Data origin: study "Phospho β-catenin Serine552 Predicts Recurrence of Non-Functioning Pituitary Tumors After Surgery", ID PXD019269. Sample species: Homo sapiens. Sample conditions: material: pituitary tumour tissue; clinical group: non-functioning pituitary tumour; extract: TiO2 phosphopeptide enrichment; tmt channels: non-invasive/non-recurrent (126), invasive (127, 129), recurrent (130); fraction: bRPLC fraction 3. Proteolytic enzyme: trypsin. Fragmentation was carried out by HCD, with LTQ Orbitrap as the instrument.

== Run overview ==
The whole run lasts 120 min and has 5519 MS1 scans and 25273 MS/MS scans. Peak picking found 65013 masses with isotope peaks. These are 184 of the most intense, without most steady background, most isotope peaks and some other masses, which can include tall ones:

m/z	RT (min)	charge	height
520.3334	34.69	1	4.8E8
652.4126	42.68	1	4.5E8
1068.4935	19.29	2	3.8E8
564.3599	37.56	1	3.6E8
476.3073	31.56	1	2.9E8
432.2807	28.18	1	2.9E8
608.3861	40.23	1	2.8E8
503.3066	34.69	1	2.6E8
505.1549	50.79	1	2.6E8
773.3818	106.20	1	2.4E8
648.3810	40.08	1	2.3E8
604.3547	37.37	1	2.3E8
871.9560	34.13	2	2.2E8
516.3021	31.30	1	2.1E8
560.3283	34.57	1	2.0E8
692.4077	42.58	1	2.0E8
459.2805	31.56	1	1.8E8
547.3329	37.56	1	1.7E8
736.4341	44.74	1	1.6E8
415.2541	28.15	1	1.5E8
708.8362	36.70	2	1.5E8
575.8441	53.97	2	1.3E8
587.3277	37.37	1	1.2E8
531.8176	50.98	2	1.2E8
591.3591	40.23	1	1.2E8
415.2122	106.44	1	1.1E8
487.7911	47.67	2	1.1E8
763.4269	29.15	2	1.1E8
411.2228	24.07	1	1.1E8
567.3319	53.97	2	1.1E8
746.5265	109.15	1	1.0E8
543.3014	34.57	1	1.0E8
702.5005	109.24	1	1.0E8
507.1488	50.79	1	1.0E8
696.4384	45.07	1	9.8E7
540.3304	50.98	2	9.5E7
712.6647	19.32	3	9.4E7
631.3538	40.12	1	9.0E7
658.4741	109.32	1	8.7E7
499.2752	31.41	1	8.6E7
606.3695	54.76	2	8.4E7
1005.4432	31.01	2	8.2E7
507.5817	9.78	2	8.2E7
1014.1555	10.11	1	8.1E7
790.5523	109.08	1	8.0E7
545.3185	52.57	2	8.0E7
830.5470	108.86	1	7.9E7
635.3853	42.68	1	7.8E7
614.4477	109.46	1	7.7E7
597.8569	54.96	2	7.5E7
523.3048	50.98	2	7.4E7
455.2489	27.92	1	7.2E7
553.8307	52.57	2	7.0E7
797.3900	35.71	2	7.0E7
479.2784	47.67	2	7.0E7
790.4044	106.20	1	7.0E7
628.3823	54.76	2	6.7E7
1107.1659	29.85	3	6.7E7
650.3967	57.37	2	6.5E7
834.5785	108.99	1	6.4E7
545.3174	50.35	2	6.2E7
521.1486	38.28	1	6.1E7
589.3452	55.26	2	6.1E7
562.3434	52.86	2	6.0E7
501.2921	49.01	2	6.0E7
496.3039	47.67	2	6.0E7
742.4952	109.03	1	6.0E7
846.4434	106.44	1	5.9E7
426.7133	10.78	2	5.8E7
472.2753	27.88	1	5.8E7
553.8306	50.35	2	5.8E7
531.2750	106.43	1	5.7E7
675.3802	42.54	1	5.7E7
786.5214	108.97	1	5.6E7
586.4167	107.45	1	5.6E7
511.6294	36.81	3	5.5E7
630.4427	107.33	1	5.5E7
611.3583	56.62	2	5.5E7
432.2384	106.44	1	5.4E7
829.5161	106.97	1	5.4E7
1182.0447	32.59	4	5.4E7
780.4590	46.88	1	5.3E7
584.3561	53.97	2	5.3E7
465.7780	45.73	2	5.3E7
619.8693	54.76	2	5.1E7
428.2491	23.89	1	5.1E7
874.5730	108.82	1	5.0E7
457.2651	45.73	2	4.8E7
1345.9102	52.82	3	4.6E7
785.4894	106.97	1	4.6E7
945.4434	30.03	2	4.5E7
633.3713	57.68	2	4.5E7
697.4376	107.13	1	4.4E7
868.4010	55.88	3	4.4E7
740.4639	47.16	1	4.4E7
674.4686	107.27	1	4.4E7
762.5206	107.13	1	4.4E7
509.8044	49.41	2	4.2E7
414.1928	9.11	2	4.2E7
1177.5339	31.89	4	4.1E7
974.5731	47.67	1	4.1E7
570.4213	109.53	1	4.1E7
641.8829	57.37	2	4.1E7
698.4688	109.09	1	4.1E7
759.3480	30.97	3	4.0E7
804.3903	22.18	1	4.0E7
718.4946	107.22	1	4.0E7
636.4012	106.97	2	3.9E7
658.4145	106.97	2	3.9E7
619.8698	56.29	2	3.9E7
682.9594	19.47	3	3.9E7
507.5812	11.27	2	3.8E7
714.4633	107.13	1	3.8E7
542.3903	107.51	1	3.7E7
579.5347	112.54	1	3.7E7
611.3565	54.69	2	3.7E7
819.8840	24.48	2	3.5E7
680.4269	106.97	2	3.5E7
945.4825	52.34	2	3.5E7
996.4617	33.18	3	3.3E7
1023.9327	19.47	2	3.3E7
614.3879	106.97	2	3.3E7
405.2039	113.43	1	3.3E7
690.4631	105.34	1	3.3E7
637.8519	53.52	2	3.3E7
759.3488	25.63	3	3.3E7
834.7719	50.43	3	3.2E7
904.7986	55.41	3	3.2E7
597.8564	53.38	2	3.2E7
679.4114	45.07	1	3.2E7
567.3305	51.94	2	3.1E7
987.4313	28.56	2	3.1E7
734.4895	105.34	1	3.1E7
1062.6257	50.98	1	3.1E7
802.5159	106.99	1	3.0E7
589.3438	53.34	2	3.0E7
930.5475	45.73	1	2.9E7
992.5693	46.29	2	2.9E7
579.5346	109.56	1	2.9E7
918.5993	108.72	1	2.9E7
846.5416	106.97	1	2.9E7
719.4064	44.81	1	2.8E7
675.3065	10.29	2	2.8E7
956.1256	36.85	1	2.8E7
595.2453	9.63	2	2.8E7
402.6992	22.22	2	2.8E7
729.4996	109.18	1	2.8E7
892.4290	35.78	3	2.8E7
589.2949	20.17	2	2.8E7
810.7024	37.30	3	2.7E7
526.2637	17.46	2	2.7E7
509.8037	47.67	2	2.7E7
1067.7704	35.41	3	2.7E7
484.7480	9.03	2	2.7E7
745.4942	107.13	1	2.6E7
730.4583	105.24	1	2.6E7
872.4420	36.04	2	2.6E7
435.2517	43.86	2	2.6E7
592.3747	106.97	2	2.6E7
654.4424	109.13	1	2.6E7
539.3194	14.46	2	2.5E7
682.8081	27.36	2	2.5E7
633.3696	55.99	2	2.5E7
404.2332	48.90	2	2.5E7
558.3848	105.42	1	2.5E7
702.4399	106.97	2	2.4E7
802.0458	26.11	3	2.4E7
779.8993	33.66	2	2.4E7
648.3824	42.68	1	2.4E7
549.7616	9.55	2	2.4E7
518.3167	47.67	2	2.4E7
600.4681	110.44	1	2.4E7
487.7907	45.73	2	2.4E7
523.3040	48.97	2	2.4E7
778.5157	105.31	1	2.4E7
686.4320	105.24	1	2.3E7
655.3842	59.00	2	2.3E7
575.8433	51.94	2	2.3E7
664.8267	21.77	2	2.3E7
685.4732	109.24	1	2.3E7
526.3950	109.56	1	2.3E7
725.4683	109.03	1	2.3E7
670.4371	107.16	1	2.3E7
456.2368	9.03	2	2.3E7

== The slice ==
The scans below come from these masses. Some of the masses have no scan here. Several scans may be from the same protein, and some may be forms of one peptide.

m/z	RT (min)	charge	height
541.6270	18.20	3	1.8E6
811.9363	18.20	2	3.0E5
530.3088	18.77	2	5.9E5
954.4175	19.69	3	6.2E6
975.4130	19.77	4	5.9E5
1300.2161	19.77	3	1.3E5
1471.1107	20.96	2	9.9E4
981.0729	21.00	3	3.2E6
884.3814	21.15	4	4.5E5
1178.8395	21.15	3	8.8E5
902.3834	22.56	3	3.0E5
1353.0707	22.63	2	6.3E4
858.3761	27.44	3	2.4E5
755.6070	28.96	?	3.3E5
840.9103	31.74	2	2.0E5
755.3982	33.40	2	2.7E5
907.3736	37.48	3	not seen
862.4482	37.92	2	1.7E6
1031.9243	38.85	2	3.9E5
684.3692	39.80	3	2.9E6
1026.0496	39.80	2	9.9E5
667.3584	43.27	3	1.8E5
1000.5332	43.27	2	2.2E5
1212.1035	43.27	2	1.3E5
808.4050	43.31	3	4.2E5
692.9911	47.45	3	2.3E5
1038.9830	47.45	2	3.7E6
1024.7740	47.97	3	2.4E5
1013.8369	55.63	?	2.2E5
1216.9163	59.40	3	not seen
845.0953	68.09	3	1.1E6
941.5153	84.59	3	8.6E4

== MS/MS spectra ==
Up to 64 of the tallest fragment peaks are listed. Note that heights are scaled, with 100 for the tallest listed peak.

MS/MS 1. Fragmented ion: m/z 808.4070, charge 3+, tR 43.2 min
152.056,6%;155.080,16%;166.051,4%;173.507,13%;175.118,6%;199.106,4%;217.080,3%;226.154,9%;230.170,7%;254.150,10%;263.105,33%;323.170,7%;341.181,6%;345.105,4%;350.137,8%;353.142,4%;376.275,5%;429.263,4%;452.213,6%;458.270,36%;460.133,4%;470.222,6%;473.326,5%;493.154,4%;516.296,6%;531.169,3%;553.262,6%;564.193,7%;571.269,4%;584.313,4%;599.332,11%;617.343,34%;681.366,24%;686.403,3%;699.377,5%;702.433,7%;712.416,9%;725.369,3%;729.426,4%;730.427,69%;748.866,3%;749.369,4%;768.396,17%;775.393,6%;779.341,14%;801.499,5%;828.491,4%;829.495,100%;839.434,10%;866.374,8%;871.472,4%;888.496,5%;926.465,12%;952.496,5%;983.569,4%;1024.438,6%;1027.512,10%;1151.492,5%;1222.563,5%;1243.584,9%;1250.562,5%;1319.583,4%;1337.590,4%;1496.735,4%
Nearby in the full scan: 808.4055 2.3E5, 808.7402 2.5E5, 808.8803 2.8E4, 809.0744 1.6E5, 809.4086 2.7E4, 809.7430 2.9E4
Suggested sequence: [TMT6plex]-GAASTLVPGVSETSASPGS[Phospho]PSVR (0.98)
Protein: Helicase SRCAP (SRCAP, Q6ZRS2)
Fragment annotation: 155.080 internal-PG, 175.118 y1, 217.080 internal-SE, 230.170 tag ion, 254.150 internal-VPG, 341.181 internal-PGVS, 429.263 b3, 458.270 y4, 470.222 internal-PGVSE, 516.296 b4, 571.269 internal-PGVSET, 584.313 y6-H3PO4, 599.332 b5-H2O, 617.343 b5, 681.366 y7-H3PO4, 702.433 a6, 712.416 b6-H2O, 730.427 b6, 748.866 y16-H3PO4^2, 749.369 y16-H3PO4^2 isotope, 768.396 y8-H3PO4, 779.341 y7, 801.499 a7, 829.495 b7, 839.434 y9-H3PO4, 866.374 y8, 926.465 y10-H3PO4, 983.569 b9, 1024.438 y10, 1027.512 y11-H3PO4, 1243.584 y13-H3PO4, 1496.735 y16-H3PO4

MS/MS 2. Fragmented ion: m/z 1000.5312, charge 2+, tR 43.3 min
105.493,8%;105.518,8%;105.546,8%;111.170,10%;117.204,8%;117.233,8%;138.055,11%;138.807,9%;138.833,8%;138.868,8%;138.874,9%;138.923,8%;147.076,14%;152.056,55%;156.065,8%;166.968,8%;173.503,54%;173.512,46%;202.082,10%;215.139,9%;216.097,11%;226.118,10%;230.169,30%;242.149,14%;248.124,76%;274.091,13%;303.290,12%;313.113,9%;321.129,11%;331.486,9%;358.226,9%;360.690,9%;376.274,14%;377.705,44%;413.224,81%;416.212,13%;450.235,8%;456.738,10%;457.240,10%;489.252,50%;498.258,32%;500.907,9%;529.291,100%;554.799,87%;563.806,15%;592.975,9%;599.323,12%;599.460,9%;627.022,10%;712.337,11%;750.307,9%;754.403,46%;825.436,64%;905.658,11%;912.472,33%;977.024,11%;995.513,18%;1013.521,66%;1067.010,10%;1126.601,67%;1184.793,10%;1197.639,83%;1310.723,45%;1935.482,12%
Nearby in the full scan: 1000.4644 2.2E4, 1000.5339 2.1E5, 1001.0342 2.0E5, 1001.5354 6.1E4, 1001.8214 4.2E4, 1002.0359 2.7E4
Suggested sequence: [TMT6plex]-GAGNPQASTLALQSNITQ (0.99)
Protein: Treacle protein (TCOF1, Q13428)
Fragment annotation: 147.076 y1, 202.082 internal-SN, 215.139 internal-TL, 216.097 internal-QS, 226.118 internal-PQ, 230.169 tag ion, 242.149 internal-LQ, 248.124 y2, 358.226 b2, 416.212 internal-SNIT, 457.240 y4-H2O, 529.291 b4, 754.403 b6, 825.436 b7, 912.472 b8, 995.513 b9-H2O, 1013.521 b9, 1126.601 b10, 1197.639 b11, 1310.723 b12

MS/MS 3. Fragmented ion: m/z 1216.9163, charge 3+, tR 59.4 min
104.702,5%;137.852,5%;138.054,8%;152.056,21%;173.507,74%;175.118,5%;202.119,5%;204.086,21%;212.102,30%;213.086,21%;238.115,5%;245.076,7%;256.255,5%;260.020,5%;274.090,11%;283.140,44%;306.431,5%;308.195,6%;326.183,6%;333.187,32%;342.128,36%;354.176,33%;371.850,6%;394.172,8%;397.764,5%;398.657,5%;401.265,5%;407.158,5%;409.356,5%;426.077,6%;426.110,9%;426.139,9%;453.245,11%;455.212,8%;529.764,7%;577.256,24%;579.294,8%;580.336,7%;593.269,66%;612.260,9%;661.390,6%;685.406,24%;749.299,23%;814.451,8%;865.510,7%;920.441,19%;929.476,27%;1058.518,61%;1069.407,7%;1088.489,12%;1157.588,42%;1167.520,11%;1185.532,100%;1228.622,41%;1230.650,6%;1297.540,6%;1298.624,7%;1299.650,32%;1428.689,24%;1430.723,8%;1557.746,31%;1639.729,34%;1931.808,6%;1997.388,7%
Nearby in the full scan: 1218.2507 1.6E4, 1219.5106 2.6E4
Suggested sequence: [TMT6plex]-GLGIDEDEVAAEEPNAAVPDEIPPLEGDEDASR (0.99)
Protein: Heat shock protein HSP 90-beta (HSP90AB1, P08238)
Fragment annotation: 175.118 y1, 212.102 internal-PN, 213.086 internal-PD, 245.076 internal-DE, 283.140 internal-PNA, 308.195 internal-IPP, 333.187 y3, 342.128 internal-PDE, 354.176 internal-PNAA, 453.245 internal-PNAAV, 455.212 internal-PDEI, 577.256 y5, 593.269 y11^2, 685.406 b5, 749.299 y7, 814.451 b6, 929.476 b7, 1058.518 b8, 1088.489 y10, 1157.588 b9, 1167.520 y11-H2O, 1185.532 y11, 1228.622 b10, 1298.624 y12, 1299.650 b11, 1428.689 b12, 1557.746 b13, 1639.729 y15

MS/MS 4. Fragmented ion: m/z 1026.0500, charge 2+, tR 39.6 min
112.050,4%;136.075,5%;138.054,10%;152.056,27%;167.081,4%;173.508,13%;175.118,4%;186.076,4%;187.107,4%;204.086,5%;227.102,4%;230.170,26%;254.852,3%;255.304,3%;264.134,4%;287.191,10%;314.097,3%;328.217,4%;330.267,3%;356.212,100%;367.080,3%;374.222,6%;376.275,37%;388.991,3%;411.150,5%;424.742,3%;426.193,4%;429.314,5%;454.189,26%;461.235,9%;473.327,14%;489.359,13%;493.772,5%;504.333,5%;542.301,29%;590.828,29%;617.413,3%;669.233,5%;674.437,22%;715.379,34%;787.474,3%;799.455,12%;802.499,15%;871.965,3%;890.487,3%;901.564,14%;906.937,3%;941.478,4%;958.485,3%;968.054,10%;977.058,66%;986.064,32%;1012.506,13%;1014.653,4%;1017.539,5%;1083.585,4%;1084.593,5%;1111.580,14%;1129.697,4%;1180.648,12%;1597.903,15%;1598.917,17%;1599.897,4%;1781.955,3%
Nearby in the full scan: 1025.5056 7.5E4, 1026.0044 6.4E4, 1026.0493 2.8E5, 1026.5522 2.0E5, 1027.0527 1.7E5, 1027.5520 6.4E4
Suggested sequence: [TMT6plex]-GS[Phospho]PPTSSNIVQGQIK[TMT6plex] (0.99)
Protein: WD repeat-containing protein 7 (WDR7, Q9Y4E6)
Fragment annotation: 230.170 tag ion, 287.191 b1, 356.212 b2-H3PO4, 376.275 y1, 426.193 a2, 454.189 b2, 489.359 y2, 617.413 y3, 674.437 y4, 799.455 y13^2, 802.499 y5, 901.564 y6, 977.058 parent-H3PO4^2, 1014.653 y7, 1017.539 parent-NH3^2, 1597.903 y13, 1598.917 y13 isotope

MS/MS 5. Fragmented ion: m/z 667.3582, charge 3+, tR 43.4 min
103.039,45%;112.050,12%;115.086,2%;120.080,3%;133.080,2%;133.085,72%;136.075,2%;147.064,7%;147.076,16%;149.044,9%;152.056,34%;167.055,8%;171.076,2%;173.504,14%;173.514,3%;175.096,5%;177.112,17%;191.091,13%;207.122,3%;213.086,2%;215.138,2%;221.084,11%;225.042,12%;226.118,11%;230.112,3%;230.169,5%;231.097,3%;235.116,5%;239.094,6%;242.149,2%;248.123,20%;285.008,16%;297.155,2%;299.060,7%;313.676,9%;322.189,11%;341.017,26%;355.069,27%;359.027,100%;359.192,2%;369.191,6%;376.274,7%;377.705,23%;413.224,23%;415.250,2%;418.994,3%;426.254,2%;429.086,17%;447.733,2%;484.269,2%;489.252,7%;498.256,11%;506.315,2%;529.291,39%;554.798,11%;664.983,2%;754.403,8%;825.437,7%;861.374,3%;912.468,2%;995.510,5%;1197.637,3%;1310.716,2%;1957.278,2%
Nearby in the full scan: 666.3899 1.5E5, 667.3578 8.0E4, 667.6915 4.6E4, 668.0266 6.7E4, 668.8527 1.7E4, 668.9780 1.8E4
Same neutral mass as scan 2, at another charge and at about the same time. Recurring here: scan 2's b4, b6, b7, b8, b11, b12, y1 and y2.
Suggested sequence: [TMT6plex]-GAGNPQASTLALQSNITQ (0.90)
Protein: Treacle protein (TCOF1, Q13428)
Fragment annotation: 147.076 y1, 230.112 y2-H2O, 230.169 tag ion, 231.097 y2-NH3, 248.123 y2, 415.250 b3, 529.291 b4, 754.403 b6, 825.437 b7, 912.468 b8, 995.510 b9-H2O, 1197.637 b11, 1310.716 b12

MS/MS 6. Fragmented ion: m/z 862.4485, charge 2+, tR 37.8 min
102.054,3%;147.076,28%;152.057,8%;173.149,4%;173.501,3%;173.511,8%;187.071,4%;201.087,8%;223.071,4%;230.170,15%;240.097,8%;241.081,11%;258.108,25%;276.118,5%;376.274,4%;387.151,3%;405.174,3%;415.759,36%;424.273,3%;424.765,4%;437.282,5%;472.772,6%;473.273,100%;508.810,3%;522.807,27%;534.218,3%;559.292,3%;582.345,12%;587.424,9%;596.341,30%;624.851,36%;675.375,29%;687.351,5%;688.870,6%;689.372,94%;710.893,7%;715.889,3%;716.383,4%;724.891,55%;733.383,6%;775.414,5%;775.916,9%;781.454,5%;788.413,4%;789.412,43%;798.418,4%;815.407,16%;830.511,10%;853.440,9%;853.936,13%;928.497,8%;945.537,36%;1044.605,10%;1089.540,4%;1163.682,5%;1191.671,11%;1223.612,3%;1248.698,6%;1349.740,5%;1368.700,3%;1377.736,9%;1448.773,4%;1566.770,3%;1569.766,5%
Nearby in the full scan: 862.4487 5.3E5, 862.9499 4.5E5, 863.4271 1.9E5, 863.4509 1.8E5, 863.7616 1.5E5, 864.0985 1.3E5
Suggested sequence: [TMT6plex]-K[TMT6plex]QN[Deamidated]DVFGEAEQ (0.65); [TMT6plex]-K[TMT6plex]Q[Deamidated]NDVFGEAEQ (0.30)
Protein: Rab GDP dissociation inhibitor alpha (GDI1, P31150)
Fragment annotation, assuming the first: 102.054 immonium E, 147.076 y1, 187.071 internal-GE, 201.087 internal-EA, 230.170 tag ion, 258.108 y2-H2O, 276.118 y2, 387.151 internal-GEAE, 405.174 internal-FGEA, 522.807 b5^2, 587.424 b1, 596.341 b6^2, 624.851 b7^2, 689.372 b8^2, 715.889 b9-H2O^2, 716.383 b9-NH3^2, 724.891 b9^2, 789.412 b10^2, 830.511 b3, 853.440 parent-H2O^2, 853.936 parent-NH3^2, 945.537 b4, 1044.605 b5, 1163.682 a6, 1191.671 b6, 1248.698 b7, 1349.740 a8, 1377.736 b8, 1448.773 b9

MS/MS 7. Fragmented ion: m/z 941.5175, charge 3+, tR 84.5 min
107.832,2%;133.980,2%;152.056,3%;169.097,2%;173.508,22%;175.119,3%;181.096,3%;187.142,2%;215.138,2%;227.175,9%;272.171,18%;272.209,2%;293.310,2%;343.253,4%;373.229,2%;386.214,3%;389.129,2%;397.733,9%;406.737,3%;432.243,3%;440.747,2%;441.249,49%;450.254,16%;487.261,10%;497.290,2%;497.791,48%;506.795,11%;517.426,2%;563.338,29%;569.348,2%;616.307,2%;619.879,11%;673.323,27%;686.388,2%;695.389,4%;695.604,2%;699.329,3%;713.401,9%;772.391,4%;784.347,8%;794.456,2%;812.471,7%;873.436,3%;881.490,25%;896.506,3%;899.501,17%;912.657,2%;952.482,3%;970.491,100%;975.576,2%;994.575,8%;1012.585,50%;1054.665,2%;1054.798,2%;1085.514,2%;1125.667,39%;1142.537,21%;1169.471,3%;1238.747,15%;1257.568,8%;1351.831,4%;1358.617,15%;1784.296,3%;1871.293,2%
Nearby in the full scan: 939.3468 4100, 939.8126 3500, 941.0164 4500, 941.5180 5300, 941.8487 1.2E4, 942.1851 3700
Suggested sequence: [TMT6plex]-LPEGSVSLIILLTDGDPTVGETNPR (0.99)
Protein: Inter-alpha-trypsin inhibitor heavy chain H4 (ITIH4, Q14624)
Fragment annotation: 175.119 y1, 187.142 internal-LT-CO, 215.138 internal-LT, 227.175 internal-LI, 272.171 y2, 343.253 b1, 386.214 y3, 389.129 internal-TDGD, 487.261 y4, 569.348 b3, 616.307 y5, 673.323 y6, 695.389 b5-H2O, 713.401 b5, 772.391 y7, 794.456 b6-H2O, 812.471 b6, 873.436 y8, 881.490 b7-H2O, 899.501 b7, 952.482 y9-H2O, 970.491 y9, 994.575 b8-H2O, 1012.585 b8, 1085.514 y10, 1125.667 b9, 1142.537 y11, 1238.747 b10, 1257.568 y12, 1351.831 b11, 1358.617 y13

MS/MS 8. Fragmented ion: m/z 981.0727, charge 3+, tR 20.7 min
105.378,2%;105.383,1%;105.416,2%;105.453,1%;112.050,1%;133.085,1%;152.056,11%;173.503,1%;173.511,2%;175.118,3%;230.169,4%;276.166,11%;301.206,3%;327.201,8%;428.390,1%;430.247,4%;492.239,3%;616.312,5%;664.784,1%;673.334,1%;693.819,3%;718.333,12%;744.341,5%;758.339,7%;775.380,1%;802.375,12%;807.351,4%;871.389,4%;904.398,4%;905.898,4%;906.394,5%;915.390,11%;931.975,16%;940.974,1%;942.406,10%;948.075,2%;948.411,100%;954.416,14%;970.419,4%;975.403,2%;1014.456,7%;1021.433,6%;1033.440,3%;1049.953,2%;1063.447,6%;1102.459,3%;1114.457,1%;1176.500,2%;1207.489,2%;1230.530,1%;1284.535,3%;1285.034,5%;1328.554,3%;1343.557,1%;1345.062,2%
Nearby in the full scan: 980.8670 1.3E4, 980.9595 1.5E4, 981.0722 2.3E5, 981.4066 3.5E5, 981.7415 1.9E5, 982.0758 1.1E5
Suggested sequence: [TMT6plex]-AEGEGEPDSEREPES[Phospho]EGEPESETR (0.99)
Protein: Transcription elongation factor A protein-like 2 (TCEAL2, Q9H3H9)
Fragment annotation: 175.118 y1, 230.169 tag ion, 276.166 y2, 301.206 b1, 430.247 b2, 492.239 y4, 616.312 b4, 664.784 y12-H3PO4^2, 673.334 b5, 693.819 b11^2, 718.333 y6, 758.339 b12^2, 802.375 b6, 807.351 y14-H3PO4^2, 871.389 b14^2, 904.398 y8, 905.898 b15-H3PO4^2, 906.394 b15-H3PO4^2 isotope, 915.390 y16-H3PO4^2, 948.411 parent-H3PO4^3, 970.419 b16-H3PO4^2, 975.403 parent-NH3^3, 1014.456 b8, 1021.433 y18-H3PO4^2, 1033.440 y9, 1063.447 b18-H3PO4^2, 1102.459 y10-H3PO4, 1114.457 y20-H3PO4^2, 1176.500 b20-H3PO4^2, 1207.489 y22-H3PO4^2, 1230.530 b10, 1284.535 b22-H3PO4^2, 1285.034 b22-H3PO4^2 isotope, 1328.554 y12-H3PO4

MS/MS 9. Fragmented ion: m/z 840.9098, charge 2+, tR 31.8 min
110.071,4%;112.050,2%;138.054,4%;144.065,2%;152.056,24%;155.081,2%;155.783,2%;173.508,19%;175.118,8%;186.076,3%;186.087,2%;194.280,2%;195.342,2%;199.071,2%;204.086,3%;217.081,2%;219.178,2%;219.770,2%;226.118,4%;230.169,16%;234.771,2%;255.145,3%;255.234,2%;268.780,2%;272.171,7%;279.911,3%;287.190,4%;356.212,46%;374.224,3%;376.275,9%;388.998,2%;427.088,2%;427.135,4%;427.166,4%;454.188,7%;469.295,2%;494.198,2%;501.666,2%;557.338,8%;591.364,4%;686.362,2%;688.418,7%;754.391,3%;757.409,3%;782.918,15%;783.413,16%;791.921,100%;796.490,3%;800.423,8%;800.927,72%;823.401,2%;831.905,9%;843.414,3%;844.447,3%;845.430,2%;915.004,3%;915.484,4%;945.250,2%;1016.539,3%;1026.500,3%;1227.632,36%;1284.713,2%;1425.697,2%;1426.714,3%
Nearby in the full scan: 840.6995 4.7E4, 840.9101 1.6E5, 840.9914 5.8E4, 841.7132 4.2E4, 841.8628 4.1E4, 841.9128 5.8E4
Suggested sequence: [TMT6plex]-GS[Phospho]PNTASAEATLPR (0.99)
Protein: Integrator complex assembly factor BRAT1 (BRAT1, Q6PJG6)
Fragment annotation: 175.118 y1, 230.169 tag ion, 255.145 y2-NH3, 272.171 y2, 287.190 b1, 356.212 b2-H3PO4, 454.188 b2, 557.338 y5, 757.409 y7, 791.921 parent-H3PO4^2, 831.905 parent-H2O^2, 844.447 y8, 915.484 y9, 1016.539 y10, 1026.500 b9-H3PO4, 1227.632 y12

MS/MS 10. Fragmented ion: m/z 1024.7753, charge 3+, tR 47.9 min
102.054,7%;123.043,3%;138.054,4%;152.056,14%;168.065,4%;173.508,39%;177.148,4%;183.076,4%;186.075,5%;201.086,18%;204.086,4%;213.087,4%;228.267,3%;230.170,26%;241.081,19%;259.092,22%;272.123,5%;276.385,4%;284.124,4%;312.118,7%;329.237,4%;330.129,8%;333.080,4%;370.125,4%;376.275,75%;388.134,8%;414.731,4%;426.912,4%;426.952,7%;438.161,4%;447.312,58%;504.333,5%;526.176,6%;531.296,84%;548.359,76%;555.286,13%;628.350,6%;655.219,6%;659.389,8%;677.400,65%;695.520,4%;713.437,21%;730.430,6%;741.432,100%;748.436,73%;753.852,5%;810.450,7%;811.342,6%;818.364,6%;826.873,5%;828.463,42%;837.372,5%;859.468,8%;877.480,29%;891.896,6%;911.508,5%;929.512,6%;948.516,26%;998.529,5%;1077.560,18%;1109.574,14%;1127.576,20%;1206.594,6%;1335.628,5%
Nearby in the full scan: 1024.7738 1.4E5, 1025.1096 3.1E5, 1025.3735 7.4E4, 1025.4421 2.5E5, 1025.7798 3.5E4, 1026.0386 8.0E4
Suggested sequence: [TMT6plex]-VSDPISTS[Phospho]ESS[Phospho]EEEEEAEAETAK[TMT6plex] (0.50); [TMT6plex]-VSDPISTS[Phospho]ES[Phospho]SEEEEEAEAETAK[TMT6plex] (0.40); [TMT6plex]-VSDPISTSES[Phospho]S[Phospho]EEEEEAEAETAK[TMT6plex] (0.05)
Protein: Treacle protein (TCOF1, Q13428)
Fragment annotation, assuming the first: 102.054 immonium E, 183.076 internal-EA-H2O, 201.086 internal-EA, 213.087 internal-DP, 230.170 tag ion, 241.081 internal-EE-H2O, 259.092 internal-EE, 272.123 internal-AEA, 312.118 internal-EEA-H2O, 329.237 b1, 330.129 internal-EEA, 370.125 internal-EEE-H2O, 376.275 y1, 388.134 internal-EEE, 447.312 y2, 531.296 b3, 548.359 y3, 628.350 b4, 659.389 y4-H2O, 677.400 y4, 713.437 a5, 730.430 y5-H2O, 741.432 b5, 748.436 y5, 810.450 b6-H2O, 828.463 b6, 859.468 y6-H2O, 877.480 y6, 911.508 b7-H2O, 929.512 b7, 948.516 y7, 998.529 b8-H3PO4, 1077.560 y8, 1127.576 b9-H3PO4, 1206.594 y9

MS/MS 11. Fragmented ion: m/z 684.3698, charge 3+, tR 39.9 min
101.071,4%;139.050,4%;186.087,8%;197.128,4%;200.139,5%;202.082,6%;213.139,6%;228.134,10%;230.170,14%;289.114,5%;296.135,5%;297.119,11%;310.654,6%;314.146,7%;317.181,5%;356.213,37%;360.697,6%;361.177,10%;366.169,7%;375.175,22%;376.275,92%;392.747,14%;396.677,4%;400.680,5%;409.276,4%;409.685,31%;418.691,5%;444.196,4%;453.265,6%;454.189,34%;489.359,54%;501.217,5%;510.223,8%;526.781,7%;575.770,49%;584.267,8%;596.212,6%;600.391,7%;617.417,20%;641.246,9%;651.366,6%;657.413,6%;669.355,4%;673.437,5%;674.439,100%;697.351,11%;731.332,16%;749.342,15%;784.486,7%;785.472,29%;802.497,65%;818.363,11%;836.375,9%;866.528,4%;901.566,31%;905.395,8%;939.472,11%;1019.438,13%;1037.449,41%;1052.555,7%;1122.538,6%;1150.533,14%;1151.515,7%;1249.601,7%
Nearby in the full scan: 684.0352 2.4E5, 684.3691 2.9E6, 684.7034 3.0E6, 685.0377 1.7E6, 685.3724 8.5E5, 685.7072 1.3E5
Same neutral mass as scan 4, in a different charge state and at about the same time. Shared peaks include scan 4's b2, y1, y2, y3, y4, y5 and y6.
Suggested sequence: [TMT6plex]-GS[Phospho]PPTSSNIVQGQIK[TMT6plex] (0.99)
Protein: WD repeat-containing protein 7 (WDR7, Q9Y4E6)
Fragment annotation: 101.071 immonium Q, 186.087 internal-QG, 200.139 internal-NI-CO, 202.082 internal-SN, 228.134 internal-NI, 230.170 tag ion, 289.114 internal-SSN, 314.146 internal-QGQ, 356.213 b2-H3PO4, 376.275 y1, 453.265 b3-H3PO4, 454.189 b2, 489.359 y2, 584.267 internal-PPTSSN, 600.391 y3-NH3, 617.417 y3, 651.366 b5-H3PO4, 657.413 y4-NH3, 674.439 y4, 731.332 b5-H2O, 749.342 b5, 785.472 y5-NH3, 802.497 y5, 818.363 b6-H2O, 836.375 b6, 901.566 y6, 905.395 b7-H2O, 939.472 b8-H3PO4, 1019.438 b8-H2O, 1037.449 b8, 1052.555 b9-H3PO4, 1122.538 a9, 1150.533 b9, 1249.601 b10

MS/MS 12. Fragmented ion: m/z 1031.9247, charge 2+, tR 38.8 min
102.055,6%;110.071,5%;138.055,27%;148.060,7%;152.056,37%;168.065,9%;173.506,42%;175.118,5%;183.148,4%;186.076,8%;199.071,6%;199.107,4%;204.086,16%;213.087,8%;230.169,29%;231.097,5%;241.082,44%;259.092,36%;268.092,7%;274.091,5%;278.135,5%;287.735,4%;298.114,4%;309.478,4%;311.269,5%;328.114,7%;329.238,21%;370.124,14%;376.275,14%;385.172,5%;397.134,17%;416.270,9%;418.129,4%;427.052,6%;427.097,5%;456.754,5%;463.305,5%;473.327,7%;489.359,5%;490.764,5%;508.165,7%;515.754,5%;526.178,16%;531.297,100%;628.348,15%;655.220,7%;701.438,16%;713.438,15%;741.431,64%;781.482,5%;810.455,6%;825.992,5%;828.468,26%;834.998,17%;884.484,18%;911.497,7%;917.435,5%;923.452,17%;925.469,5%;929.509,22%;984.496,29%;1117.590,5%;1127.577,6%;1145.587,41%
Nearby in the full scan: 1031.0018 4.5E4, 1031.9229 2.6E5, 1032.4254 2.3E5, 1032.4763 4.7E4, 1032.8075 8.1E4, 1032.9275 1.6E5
Suggested sequence: [TMT6plex]-VSDPISTSESS[Phospho]EEEEE (0.85); [TMT6plex]-VSDPISTSES[Phospho]SEEEEE (0.10)
Protein: Treacle protein (TCOF1, Q13428)
Fragment annotation, assuming the first: 102.055 immonium E, 148.060 y1, 230.169 tag ion, 259.092 y2-H2O, 329.238 b1, 416.270 b2, 531.297 b3, 628.348 b4, 713.438 a5, 741.431 b5, 810.455 b6-H2O, 828.468 b6, 911.497 b7-H2O, 929.509 b7, 1117.590 a9, 1127.577 b9-H2O, 1145.587 b9

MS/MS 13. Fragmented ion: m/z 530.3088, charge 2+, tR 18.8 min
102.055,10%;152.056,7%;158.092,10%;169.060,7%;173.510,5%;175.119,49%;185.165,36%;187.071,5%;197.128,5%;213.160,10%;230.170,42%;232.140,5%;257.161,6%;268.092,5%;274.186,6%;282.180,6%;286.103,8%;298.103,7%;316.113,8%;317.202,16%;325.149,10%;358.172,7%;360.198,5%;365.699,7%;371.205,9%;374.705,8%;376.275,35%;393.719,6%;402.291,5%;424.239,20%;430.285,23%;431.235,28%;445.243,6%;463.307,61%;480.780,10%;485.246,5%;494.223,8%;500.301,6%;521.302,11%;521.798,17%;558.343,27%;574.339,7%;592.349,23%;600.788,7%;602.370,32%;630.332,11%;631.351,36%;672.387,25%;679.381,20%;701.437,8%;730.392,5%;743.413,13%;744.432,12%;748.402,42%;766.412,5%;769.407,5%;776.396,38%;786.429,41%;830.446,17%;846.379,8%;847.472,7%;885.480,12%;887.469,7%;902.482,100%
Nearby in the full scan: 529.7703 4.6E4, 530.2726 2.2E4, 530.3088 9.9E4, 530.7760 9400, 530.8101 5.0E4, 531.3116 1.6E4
Suggested sequence: [TMT6plex]-SIQNNVR (0.99)
Protein: Inter-alpha-trypsin inhibitor heavy chain H4 (ITIH4, Q14624)
Fragment annotation: 158.092 y1-NH3, 175.119 y1, 230.170 tag ion, 257.161 y2-NH3, 274.186 y2, 317.202 b1, 371.205 y3-NH3, 402.291 a2, 430.285 b2, 485.246 y4-NH3, 521.302 parent-H2O^2, 521.798 parent-NH3^2, 558.343 b3, 630.332 y5, 672.387 b4, 743.413 y6, 769.407 b5-NH3, 786.429 b5

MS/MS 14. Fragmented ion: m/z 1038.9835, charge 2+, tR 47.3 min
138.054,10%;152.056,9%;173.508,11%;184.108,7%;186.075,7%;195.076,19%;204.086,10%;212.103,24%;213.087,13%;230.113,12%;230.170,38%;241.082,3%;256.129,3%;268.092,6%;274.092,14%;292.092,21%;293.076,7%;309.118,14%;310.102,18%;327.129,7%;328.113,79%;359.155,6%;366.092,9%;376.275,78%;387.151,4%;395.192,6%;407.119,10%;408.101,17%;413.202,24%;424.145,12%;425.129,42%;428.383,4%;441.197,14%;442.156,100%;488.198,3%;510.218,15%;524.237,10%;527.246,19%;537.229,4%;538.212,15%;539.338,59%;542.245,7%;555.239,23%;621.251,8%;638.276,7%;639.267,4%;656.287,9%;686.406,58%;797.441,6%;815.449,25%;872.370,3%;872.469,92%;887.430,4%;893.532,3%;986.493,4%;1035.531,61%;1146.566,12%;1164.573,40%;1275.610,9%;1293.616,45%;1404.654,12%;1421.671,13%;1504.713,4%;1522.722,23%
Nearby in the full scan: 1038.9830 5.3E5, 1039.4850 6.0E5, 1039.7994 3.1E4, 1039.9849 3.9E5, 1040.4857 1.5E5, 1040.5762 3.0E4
Suggested sequence: NPDDITQEEYGEFYK[TMT6plex] (0.99)
Protein: Heat shock protein HSP 90-beta (HSP90AB1, P08238)
Fragment annotation: 184.108 a2, 195.076 b2-NH3, 212.103 b2, 213.087 internal-PD, 230.113 internal-TQ, 230.170 tag ion, 309.118 b3-H2O, 310.102 b3-NH3, 327.129 b3, 328.113 internal-PDD, 359.155 internal-TQE, 376.275 y1, 387.151 internal-QEE, 424.145 b4-H2O, 425.129 b4-NH3, 441.197 internal-PDDI, 442.156 b4, 488.198 internal-TQEE, 527.246 a5, 537.229 b5-H2O, 538.212 b5-NH3, 539.338 y2, 542.245 internal-PDDIT, 555.239 b5, 638.276 b6-H2O, 656.287 b6, 686.406 y3, 797.441 y4-H2O, 815.449 y4, 872.469 y5, 1035.531 y6, 1146.566 y7-H2O, 1164.573 y7, 1275.610 y8-H2O, 1293.616 y8, 1404.654 y9-NH3, 1421.671 y9, 1504.713 y10-H2O, 1522.722 y10

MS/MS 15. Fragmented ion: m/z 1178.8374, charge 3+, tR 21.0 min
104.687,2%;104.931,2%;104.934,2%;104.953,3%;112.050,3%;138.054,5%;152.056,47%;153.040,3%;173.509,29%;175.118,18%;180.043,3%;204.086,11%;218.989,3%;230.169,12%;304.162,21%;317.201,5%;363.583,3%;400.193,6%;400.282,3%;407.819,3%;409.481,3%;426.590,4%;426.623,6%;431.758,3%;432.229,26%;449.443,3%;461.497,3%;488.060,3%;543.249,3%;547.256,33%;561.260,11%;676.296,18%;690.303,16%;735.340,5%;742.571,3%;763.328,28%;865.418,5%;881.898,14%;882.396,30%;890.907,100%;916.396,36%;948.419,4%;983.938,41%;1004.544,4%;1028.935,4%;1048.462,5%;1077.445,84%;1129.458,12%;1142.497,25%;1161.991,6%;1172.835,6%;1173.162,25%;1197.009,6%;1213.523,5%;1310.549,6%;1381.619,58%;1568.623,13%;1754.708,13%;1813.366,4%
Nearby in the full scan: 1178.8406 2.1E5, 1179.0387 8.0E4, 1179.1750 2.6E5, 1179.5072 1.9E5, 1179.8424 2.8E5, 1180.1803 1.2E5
Suggested sequence: [TMT6plex]-SDDESPSTSSGSSDADQRDPAAPEPEEQEER (0.99)
Protein: Ubiquitin-conjugating enzyme E2 E3 (UBE2E3, Q969T4)
Fragment annotation: 175.118 y1, 230.169 tag ion, 304.162 y2, 317.201 b1, 400.193 internal-DQR, 432.229 b2, 543.249 y4-H2O, 547.256 b3, 561.260 y4, 676.296 b4, 690.303 y5, 763.328 b5, 881.898 y15-H2O^2, 882.396 y15-NH3^2, 890.907 y15^2, 916.396 y7, 948.419 y16^2, 983.938 y17^2, 1048.462 b8, 1077.445 b19^2, 1142.497 y9, 1172.835 parent-H2O^3, 1173.162 parent-NH3^3, 1197.009 b22^2, 1213.523 y10, 1381.619 y12, 1568.623 b14, 1754.708 b16

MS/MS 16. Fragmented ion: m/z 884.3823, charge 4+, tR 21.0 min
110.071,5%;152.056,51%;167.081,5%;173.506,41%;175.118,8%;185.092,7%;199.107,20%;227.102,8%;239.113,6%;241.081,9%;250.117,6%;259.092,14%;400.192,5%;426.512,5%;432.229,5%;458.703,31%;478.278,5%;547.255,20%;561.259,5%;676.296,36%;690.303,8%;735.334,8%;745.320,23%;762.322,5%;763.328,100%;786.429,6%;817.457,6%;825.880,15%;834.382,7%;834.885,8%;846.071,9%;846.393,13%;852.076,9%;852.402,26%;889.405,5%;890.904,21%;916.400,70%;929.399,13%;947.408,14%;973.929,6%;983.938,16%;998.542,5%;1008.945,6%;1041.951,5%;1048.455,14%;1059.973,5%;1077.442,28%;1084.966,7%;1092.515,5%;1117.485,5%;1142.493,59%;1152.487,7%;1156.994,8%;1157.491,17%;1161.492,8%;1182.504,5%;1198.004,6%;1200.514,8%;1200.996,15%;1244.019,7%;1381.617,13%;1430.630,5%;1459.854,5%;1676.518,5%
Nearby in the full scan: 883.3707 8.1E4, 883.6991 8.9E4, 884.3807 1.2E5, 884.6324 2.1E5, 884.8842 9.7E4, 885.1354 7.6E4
Same neutral mass as scan 15, in a different charge state and at about the same time. The peaks in common include scan 15's y1, y4, y5, y7, y9, y12, y15^2 and y17^2.
Suggested sequence: [TMT6plex]-SDDESPSTSSGSSDADQRDPAAPEPEEQEER (0.99)
Protein: Ubiquitin-conjugating enzyme E2 E3 (UBE2E3, Q969T4)
Fragment annotation: 167.081 internal-SP-H2O, 175.118 y1, 185.092 internal-SP, 199.107 internal-PE-CO, 227.102 internal-PE, 241.081 internal-EE-H2O, 259.092 internal-EE, 400.192 internal-DQR, 432.229 b2, 458.703 y7^2, 547.255 b3, 561.259 y4, 676.296 b4, 690.303 y5, 735.334 a5, 745.320 b5-H2O, 763.328 b5, 890.904 y15^2, 916.400 y7, 929.399 b7-H2O, 947.408 b7, 983.938 y17^2, 1048.455 b8, 1077.442 b19^2, 1084.966 y19^2, 1117.485 b9-H2O, 1142.493 y9, 1152.487 b21-H2O^2, 1156.994 y21^2, 1157.491 y21^2 isotope, 1161.492 b21^2, 1200.514 y22^2, 1244.019 y23^2, 1381.617 y12

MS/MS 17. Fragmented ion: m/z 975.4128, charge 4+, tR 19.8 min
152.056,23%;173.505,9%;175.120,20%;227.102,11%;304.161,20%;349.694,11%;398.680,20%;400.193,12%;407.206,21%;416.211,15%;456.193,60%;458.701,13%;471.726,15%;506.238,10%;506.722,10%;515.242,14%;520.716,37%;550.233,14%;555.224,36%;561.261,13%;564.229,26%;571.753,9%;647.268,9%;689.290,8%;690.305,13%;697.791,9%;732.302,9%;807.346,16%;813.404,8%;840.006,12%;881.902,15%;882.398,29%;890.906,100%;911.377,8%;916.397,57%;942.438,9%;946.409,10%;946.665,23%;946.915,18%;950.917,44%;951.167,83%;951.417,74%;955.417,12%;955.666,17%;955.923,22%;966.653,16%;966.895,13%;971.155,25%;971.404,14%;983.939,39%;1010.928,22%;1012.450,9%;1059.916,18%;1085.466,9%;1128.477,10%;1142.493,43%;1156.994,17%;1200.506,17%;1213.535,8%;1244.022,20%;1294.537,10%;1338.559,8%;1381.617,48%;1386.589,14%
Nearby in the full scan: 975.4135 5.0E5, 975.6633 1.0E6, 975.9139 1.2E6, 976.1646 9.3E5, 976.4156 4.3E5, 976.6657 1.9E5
Compared with scan 16, this peptide measures about 364.12 Da heavier. Recurring here: scan 16's y7^2, y9, y12, y15^2, y17^2, y21^2, y22^2 and y23^2. Moved by the same mass: scan 16's b3 to 911.377 (b5 here).
Suggested sequence: [TMT6plex]-QRS[Phospho]DDESPSTSSGSSDADQRDPAAPEPEEQEER (0.98)
Protein: Ubiquitin-conjugating enzyme E2 E3 (UBE2E3, Q969T4)
Fragment annotation: 175.120 y1, 227.102 internal-PE, 304.161 y2, 349.694 b4-H3PO4^2, 398.680 b4^2, 400.193 internal-DQR, 407.206 b5-H3PO4^2, 456.193 b5^2, 458.701 y7^2, 471.726 b6-H3PO4^2, 515.242 b7-H3PO4^2, 520.716 b6^2, 555.224 b7-H2O^2, 561.261 y4, 564.229 b7^2, 571.753 y9^2, 647.268 b9-H2O^2, 690.305 y5, 697.791 b10-H2O^2, 813.404 b5-H3PO4, 840.006 b21^3, 881.902 y15-H2O^2, 882.398 y15-NH3^2, 890.906 y15^2, 911.377 b5, 916.397 y7, 942.438 b6-H3PO4, 950.917 parent-H3PO4^4, 951.167 parent-H3PO4^4 isotope, 951.417 parent-H3PO4^4 2nd isotope, 966.895 b16^2, 971.155 parent-NH3^4, 971.404 parent-NH3^4 isotope, 983.939 y17^2, 1010.928 b18-H3PO4^2, 1059.916 b18^2, 1128.477 y20^2, 1142.493 y9, 1156.994 y21^2, 1200.506 y22^2, 1213.535 y10, 1244.022 y23^2, 1294.537 y24^2, 1381.617 y12, 1386.589 y26^2

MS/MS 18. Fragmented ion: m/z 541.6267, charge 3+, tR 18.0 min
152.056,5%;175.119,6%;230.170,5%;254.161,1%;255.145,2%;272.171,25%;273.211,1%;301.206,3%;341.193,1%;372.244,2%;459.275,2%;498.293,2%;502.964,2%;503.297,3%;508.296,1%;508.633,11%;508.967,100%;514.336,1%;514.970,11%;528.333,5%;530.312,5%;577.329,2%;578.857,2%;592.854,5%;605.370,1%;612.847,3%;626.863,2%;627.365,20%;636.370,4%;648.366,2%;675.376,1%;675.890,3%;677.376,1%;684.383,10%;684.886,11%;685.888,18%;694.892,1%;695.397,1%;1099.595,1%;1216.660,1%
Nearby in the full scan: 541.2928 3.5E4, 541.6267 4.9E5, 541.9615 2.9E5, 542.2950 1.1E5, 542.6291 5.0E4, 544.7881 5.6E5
Suggested sequence: [TMT6plex]-AASAPAK[TMT6plex]ES[Phospho]PR (0.99)
Protein: Treacle protein (TCOF1, Q13428)
Fragment annotation: 175.119 y1, 230.170 tag ion, 254.161 y2-H2O, 255.145 y2-NH3, 272.171 y2, 273.211 a1, 301.206 b1, 341.193 y3-H3PO4, 372.244 b2, 459.275 b3, 498.293 y7-H3PO4^2, 508.967 parent-H3PO4^3, 528.333 b7^2, 530.312 b4, 577.329 y9-H3PO4^2, 592.854 b8^2, 612.847 y10-H3PO4^2, 627.365 b5, 675.890 b10-H3PO4^2

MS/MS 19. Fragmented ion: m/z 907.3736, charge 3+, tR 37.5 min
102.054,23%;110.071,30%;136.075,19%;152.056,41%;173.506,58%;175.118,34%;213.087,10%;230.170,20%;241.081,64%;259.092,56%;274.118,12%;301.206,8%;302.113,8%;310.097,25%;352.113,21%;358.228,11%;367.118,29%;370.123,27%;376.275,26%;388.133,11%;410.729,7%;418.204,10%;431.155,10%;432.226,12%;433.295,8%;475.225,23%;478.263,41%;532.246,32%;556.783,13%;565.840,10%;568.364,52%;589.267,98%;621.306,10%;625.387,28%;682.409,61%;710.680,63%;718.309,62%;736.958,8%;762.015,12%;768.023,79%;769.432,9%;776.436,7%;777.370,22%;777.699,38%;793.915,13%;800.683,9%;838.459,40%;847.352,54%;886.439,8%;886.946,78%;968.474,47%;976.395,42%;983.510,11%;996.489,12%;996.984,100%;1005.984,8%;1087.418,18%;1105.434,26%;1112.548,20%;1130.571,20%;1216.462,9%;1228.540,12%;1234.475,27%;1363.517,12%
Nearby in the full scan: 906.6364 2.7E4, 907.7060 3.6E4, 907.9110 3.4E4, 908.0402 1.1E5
Suggested sequence: [TMT6plex]-AGPLGGSS[Phospho]YEEEEEEEEGGGGGER (0.75); [TMT6plex]-AGPLGGS[Phospho]SYEEEEEEEEGGGGGER (0.20)
Protein: Nectin-1 (NECTIN1, Q15223)
Fragment annotation, assuming the first: 102.054 immonium E, 136.075 immonium Y, 175.118 y1, 230.170 tag ion, 301.206 b1, 358.228 b2, 370.123 internal-EEE-H2O, 388.133 internal-EEE, 418.204 y4, 475.225 y5, 532.246 y6, 568.364 b4, 589.267 y7, 625.387 b5, 682.409 b6, 718.309 y8, 769.432 b7, 838.459 b8-H3PO4, 847.352 y9, 976.395 y10, 1087.418 y11-H2O, 1105.434 y11, 1130.571 b10-H3PO4, 1216.462 y12-H2O, 1228.540 b10, 1234.475 y12, 1363.517 y13

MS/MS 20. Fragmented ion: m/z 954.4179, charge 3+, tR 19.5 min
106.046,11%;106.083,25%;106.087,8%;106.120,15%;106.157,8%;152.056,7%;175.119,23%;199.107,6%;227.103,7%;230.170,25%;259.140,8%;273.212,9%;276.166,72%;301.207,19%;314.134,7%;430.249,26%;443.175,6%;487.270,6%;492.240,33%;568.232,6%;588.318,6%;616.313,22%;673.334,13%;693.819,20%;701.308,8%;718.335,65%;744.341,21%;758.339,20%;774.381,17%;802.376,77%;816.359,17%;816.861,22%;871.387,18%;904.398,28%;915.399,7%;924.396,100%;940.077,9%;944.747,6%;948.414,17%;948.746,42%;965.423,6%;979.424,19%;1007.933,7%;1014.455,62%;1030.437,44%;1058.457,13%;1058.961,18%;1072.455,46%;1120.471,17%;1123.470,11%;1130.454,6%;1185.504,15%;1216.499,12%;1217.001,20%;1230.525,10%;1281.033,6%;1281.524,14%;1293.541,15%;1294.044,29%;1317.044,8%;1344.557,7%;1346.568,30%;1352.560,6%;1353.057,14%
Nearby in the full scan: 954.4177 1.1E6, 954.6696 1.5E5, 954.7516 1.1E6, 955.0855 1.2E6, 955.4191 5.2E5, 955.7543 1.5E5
Against scan 8, this peptide measures about 79.96 Da lighter. The peaks in common include that scan's b11^2, b12^2, b14^2, y1, y2, y4, y6 and y8.
Suggested sequence: [TMT6plex]-AEGEGEPDSEREPESEGEPESETR (0.99)
Protein: Transcription elongation factor A protein-like 2 (TCEAL2, Q9H3H9)
Fragment annotation: 175.119 y1, 199.107 internal-EP-CO, 227.103 internal-EP, 230.170 tag ion, 259.140 y2-NH3, 273.212 a1, 276.166 y2, 301.207 b1, 314.134 internal-PES, 430.249 b2, 443.175 internal-EPES, 487.270 b3, 492.240 y4, 588.318 a4, 616.313 b4, 673.334 b5, 693.819 b11^2, 701.308 y6-NH3, 718.335 y6, 758.339 b12^2, 774.381 a6, 802.376 b6, 816.359 y14^2, 816.861 y14^2 isotope, 871.387 b14^2, 904.398 y8, 915.399 y16-H2O^2, 924.396 y16^2, 948.414 parent-H2O^3, 948.746 parent-NH3^3, 979.424 b16^2, 1007.933 b17^2, 1014.455 b8, 1030.437 y18^2, 1072.455 b18^2, 1120.471 y10, 1123.470 y20^2, 1185.504 b20^2, 1216.499 y22^2, 1217.001 y22^2 isotope, 1230.525 b10, 1293.541 b22^2, 1294.044 b22^2 isotope, 1346.568 y12

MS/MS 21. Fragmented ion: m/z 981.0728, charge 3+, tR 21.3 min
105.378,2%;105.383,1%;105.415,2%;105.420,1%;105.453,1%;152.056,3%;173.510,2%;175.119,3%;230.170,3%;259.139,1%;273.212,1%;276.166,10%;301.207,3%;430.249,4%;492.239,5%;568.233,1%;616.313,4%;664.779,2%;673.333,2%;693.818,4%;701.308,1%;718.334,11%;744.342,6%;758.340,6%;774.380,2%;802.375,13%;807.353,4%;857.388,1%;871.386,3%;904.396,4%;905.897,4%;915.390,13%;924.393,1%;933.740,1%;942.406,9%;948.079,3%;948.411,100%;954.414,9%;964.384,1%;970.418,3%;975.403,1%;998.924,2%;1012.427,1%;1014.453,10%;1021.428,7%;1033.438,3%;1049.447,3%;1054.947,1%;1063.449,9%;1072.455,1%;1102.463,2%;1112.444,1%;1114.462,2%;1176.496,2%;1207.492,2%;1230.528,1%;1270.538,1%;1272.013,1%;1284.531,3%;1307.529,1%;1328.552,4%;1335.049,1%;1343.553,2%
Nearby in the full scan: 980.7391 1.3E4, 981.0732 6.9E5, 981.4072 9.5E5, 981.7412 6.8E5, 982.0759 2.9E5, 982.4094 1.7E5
The same precursor as scan 8. Recurring here: that scan's b12^2, b14^2, y1, y2, y4, y6, y8 and y9.
Suggested sequence: [TMT6plex]-AEGEGEPDSEREPES[Phospho]EGEPESETR (0.99)
Protein: Transcription elongation factor A protein-like 2 (TCEAL2, Q9H3H9)
Fragment annotation: 175.119 y1, 230.170 tag ion, 259.139 y2-NH3, 273.212 a1, 276.166 y2, 301.207 b1, 430.249 b2, 492.239 y4, 616.313 b4, 664.779 y12-H3PO4^2, 673.333 b5, 693.818 b11^2, 701.308 y6-NH3, 718.334 y6, 758.340 b12^2, 774.380 a6, 802.375 b6, 807.353 y14-H3PO4^2, 871.386 b14^2, 904.396 y8, 905.897 b15-H3PO4^2, 915.390 y16-H3PO4^2, 948.411 parent-H3PO4^3, 964.384 y16^2, 970.418 b16-H3PO4^2, 975.403 parent-NH3^3, 998.924 b17-H3PO4^2, 1014.453 b8, 1021.428 y18-H3PO4^2, 1033.438 y9, 1063.449 b18-H3PO4^2, 1102.463 y10-H3PO4, 1112.444 b18^2, 1114.462 y20-H3PO4^2, 1176.496 b20-H3PO4^2, 1207.492 y22-H3PO4^2, 1230.528 b10, 1272.013 y23-H3PO4^2, 1284.531 b22-H3PO4^2, 1328.552 y12-H3PO4, 1335.049 b23-H3PO4^2

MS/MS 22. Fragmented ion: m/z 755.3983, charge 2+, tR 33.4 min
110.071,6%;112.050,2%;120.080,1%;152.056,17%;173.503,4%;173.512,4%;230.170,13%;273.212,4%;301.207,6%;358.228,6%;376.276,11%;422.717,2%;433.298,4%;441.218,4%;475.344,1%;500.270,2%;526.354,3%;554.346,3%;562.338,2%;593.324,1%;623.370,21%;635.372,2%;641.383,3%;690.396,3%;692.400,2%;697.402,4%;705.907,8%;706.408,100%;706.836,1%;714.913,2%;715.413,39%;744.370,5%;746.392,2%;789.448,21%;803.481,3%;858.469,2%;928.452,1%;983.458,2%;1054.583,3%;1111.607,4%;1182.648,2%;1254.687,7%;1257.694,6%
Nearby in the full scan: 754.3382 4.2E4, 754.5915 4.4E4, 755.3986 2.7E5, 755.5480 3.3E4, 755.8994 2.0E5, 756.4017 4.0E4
Suggested sequence: [TMT6plex]-AGPVS[Phospho]PGC[Carbamidomethyl]VK[TMT6plex] (0.99)
Protein: Protein mono-ADP-ribosyltransferase PARP10 (PARP10, Q53GL7)
Fragment annotation: 230.170 tag ion, 273.212 a1, 301.207 b1, 358.228 b2, 376.276 y1, 475.344 y2, 526.354 a4, 554.346 b4, 623.370 b5-H3PO4, 635.372 y3, 692.400 y4, 706.408 parent-H3PO4^2, 746.392 parent-H2O^2, 789.448 y5, 858.469 y6-H3PO4, 1054.583 y8-H3PO4, 1111.607 y9-H3PO4

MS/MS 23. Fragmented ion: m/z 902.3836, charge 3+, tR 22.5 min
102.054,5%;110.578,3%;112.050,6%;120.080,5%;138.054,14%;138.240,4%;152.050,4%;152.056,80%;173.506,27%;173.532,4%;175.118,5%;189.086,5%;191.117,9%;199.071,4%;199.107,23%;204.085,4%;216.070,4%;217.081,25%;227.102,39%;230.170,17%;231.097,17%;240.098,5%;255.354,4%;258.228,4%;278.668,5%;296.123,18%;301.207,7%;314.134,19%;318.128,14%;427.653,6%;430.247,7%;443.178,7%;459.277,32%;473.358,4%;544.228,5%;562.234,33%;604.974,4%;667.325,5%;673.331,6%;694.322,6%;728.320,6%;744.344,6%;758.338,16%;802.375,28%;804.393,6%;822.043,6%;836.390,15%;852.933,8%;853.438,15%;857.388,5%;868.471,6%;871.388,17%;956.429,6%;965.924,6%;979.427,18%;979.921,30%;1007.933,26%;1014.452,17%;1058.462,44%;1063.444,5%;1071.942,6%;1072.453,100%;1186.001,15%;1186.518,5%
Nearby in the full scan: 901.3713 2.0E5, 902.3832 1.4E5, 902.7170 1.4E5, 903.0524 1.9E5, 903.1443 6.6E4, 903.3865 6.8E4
Against scan 20, this peptide measures about 156.10 Da lighter. Shared peaks include that scan's b5, b6, b8, b12^2, b14^2, b16^2, b17^2 and b18^2. Moved by the same mass: that scan's y6 to 562.234 (y5 here).
Suggested sequence: [TMT6plex]-AEGEGEPDSEREPESEGEPESET (0.90)
Protein: Transcription elongation factor A protein-like 2 (TCEAL2, Q9H3H9)
Fragment annotation: 102.054 y1-H2O, 230.170 tag ion, 231.097 y2-H2O, 296.123 internal-PES-H2O, 301.207 b1, 314.134 internal-PES, 318.128 y3-H2O, 430.247 b2, 443.178 internal-EPES, 459.277 a3, 544.228 y5-H2O, 562.234 y5, 673.331 b5, 758.338 b12^2, 802.375 b6, 871.388 b14^2, 979.427 b16^2, 979.921 b16^2 isotope, 1007.933 b17^2, 1014.452 b8, 1063.444 b18-H2O^2, 1072.453 b18^2

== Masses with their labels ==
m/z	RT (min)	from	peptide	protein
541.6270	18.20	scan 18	[TMT6plex]-AASAPAK[TMT6plex]ES[Phospho]PR	TCOF1
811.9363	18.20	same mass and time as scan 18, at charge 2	[TMT6plex]-AASAPAK[TMT6plex]ES[Phospho]PR	TCOF1
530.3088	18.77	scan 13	[TMT6plex]-SIQNNVR	ITIH4
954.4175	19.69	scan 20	[TMT6plex]-AEGEGEPDSEREPESEGEPESETR	TCEAL2
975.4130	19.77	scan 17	[TMT6plex]-QRS[Phospho]DDESPSTSSGSSDADQRDPAAPEPEEQEER	UBE2E3
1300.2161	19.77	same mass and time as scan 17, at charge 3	[TMT6plex]-QRS[Phospho]DDESPSTSSGSSDADQRDPAAPEPEEQEER	UBE2E3
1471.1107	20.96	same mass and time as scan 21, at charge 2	[TMT6plex]-AEGEGEPDSEREPES[Phospho]EGEPESETR	TCEAL2
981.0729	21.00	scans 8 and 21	[TMT6plex]-AEGEGEPDSEREPES[Phospho]EGEPESETR	TCEAL2
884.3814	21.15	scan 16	[TMT6plex]-SDDESPSTSSGSSDADQRDPAAPEPEEQEER	UBE2E3
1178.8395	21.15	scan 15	[TMT6plex]-SDDESPSTSSGSSDADQRDPAAPEPEEQEER	UBE2E3
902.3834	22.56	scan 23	[TMT6plex]-AEGEGEPDSEREPESEGEPESET	TCEAL2
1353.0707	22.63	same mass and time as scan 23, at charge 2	[TMT6plex]-AEGEGEPDSEREPESEGEPESET	TCEAL2
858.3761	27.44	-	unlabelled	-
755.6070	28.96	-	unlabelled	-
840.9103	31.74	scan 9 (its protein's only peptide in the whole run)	[TMT6plex]-GS[Phospho]PNTASAEATLPR	BRAT1 (rests on one peptide)
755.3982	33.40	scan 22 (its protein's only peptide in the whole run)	[TMT6plex]-AGPVS[Phospho]PGC[Carbamidomethyl]VK[TMT6plex]	PARP10 (rests on one peptide)
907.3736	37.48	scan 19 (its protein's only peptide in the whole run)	[TMT6plex]-AGPLGGSS[Phospho]YEEEEEEEEGGGGGER (site uncertain)	NECTIN1 (rests on one peptide)
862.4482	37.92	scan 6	[TMT6plex]-K[TMT6plex]QN[Deamidated]DVFGEAEQ (site uncertain)	GDI1
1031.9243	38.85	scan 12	[TMT6plex]-VSDPISTSESS[Phospho]EEEEE (site uncertain)	TCOF1
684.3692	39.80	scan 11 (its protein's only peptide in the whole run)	[TMT6plex]-GS[Phospho]PPTSSNIVQGQIK[TMT6plex]	WDR7 (rests on one peptide)
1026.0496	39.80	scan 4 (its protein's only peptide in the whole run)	[TMT6plex]-GS[Phospho]PPTSSNIVQGQIK[TMT6plex]	WDR7 (rests on one peptide)
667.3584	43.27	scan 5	[TMT6plex]-GAGNPQASTLALQSNITQ	TCOF1
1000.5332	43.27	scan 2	[TMT6plex]-GAGNPQASTLALQSNITQ	TCOF1
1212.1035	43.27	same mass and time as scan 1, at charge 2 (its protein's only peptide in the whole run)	[TMT6plex]-GAASTLVPGVSETSASPGS[Phospho]PSVR	SRCAP (rests on one peptide)
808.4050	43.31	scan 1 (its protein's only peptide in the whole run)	[TMT6plex]-GAASTLVPGVSETSASPGS[Phospho]PSVR	SRCAP (rests on one peptide)
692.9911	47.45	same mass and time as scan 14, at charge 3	NPDDITQEEYGEFYK[TMT6plex]	HSP90AB1
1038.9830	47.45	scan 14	NPDDITQEEYGEFYK[TMT6plex]	HSP90AB1
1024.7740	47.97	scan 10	[TMT6plex]-VSDPISTS[Phospho]ESS[Phospho]EEEEEAEAETAK[TMT6plex] (site uncertain)	TCOF1
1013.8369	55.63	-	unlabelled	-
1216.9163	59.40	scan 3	[TMT6plex]-GLGIDEDEVAAEEPNAAVPDEIPPLEGDEDASR	HSP90AB1
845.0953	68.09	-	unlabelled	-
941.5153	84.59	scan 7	[TMT6plex]-LPEGSVSLIILLTDGDPTVGETNPR	ITIH4

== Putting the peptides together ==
- Scans 2, 5, 10, 12 and 18: 4 peptides of Treacle protein (TCOF1, Q13428). These scans cover residues 78-100, 373-383 and 1280-1297 of its 1488 residues.
- Scans 3 and 14: 2 peptides of Heat shock protein HSP 90-beta (HSP90AB1, P08238). These scans cover residues 292-306 and 687-719 of its 724 residues.
- Scans 7 and 13: 2 peptides of Inter-alpha-trypsin inhibitor heavy chain H4 (ITIH4, Q14624). These scans cover residues 372-403 of its 930 residues.
- Scans 8, 20, 21 and 23: 2 peptides of Transcription elongation factor A protein-like 2 (TCEAL2, Q9H3H9). These scans cover residues 100-123 of its 227 residues.
- Scans 15, 16 and 17: 2 peptides of Ubiquitin-conjugating enzyme E2 E3 (UBE2E3, Q969T4). These scans cover residues 6-38 of its 207 residues.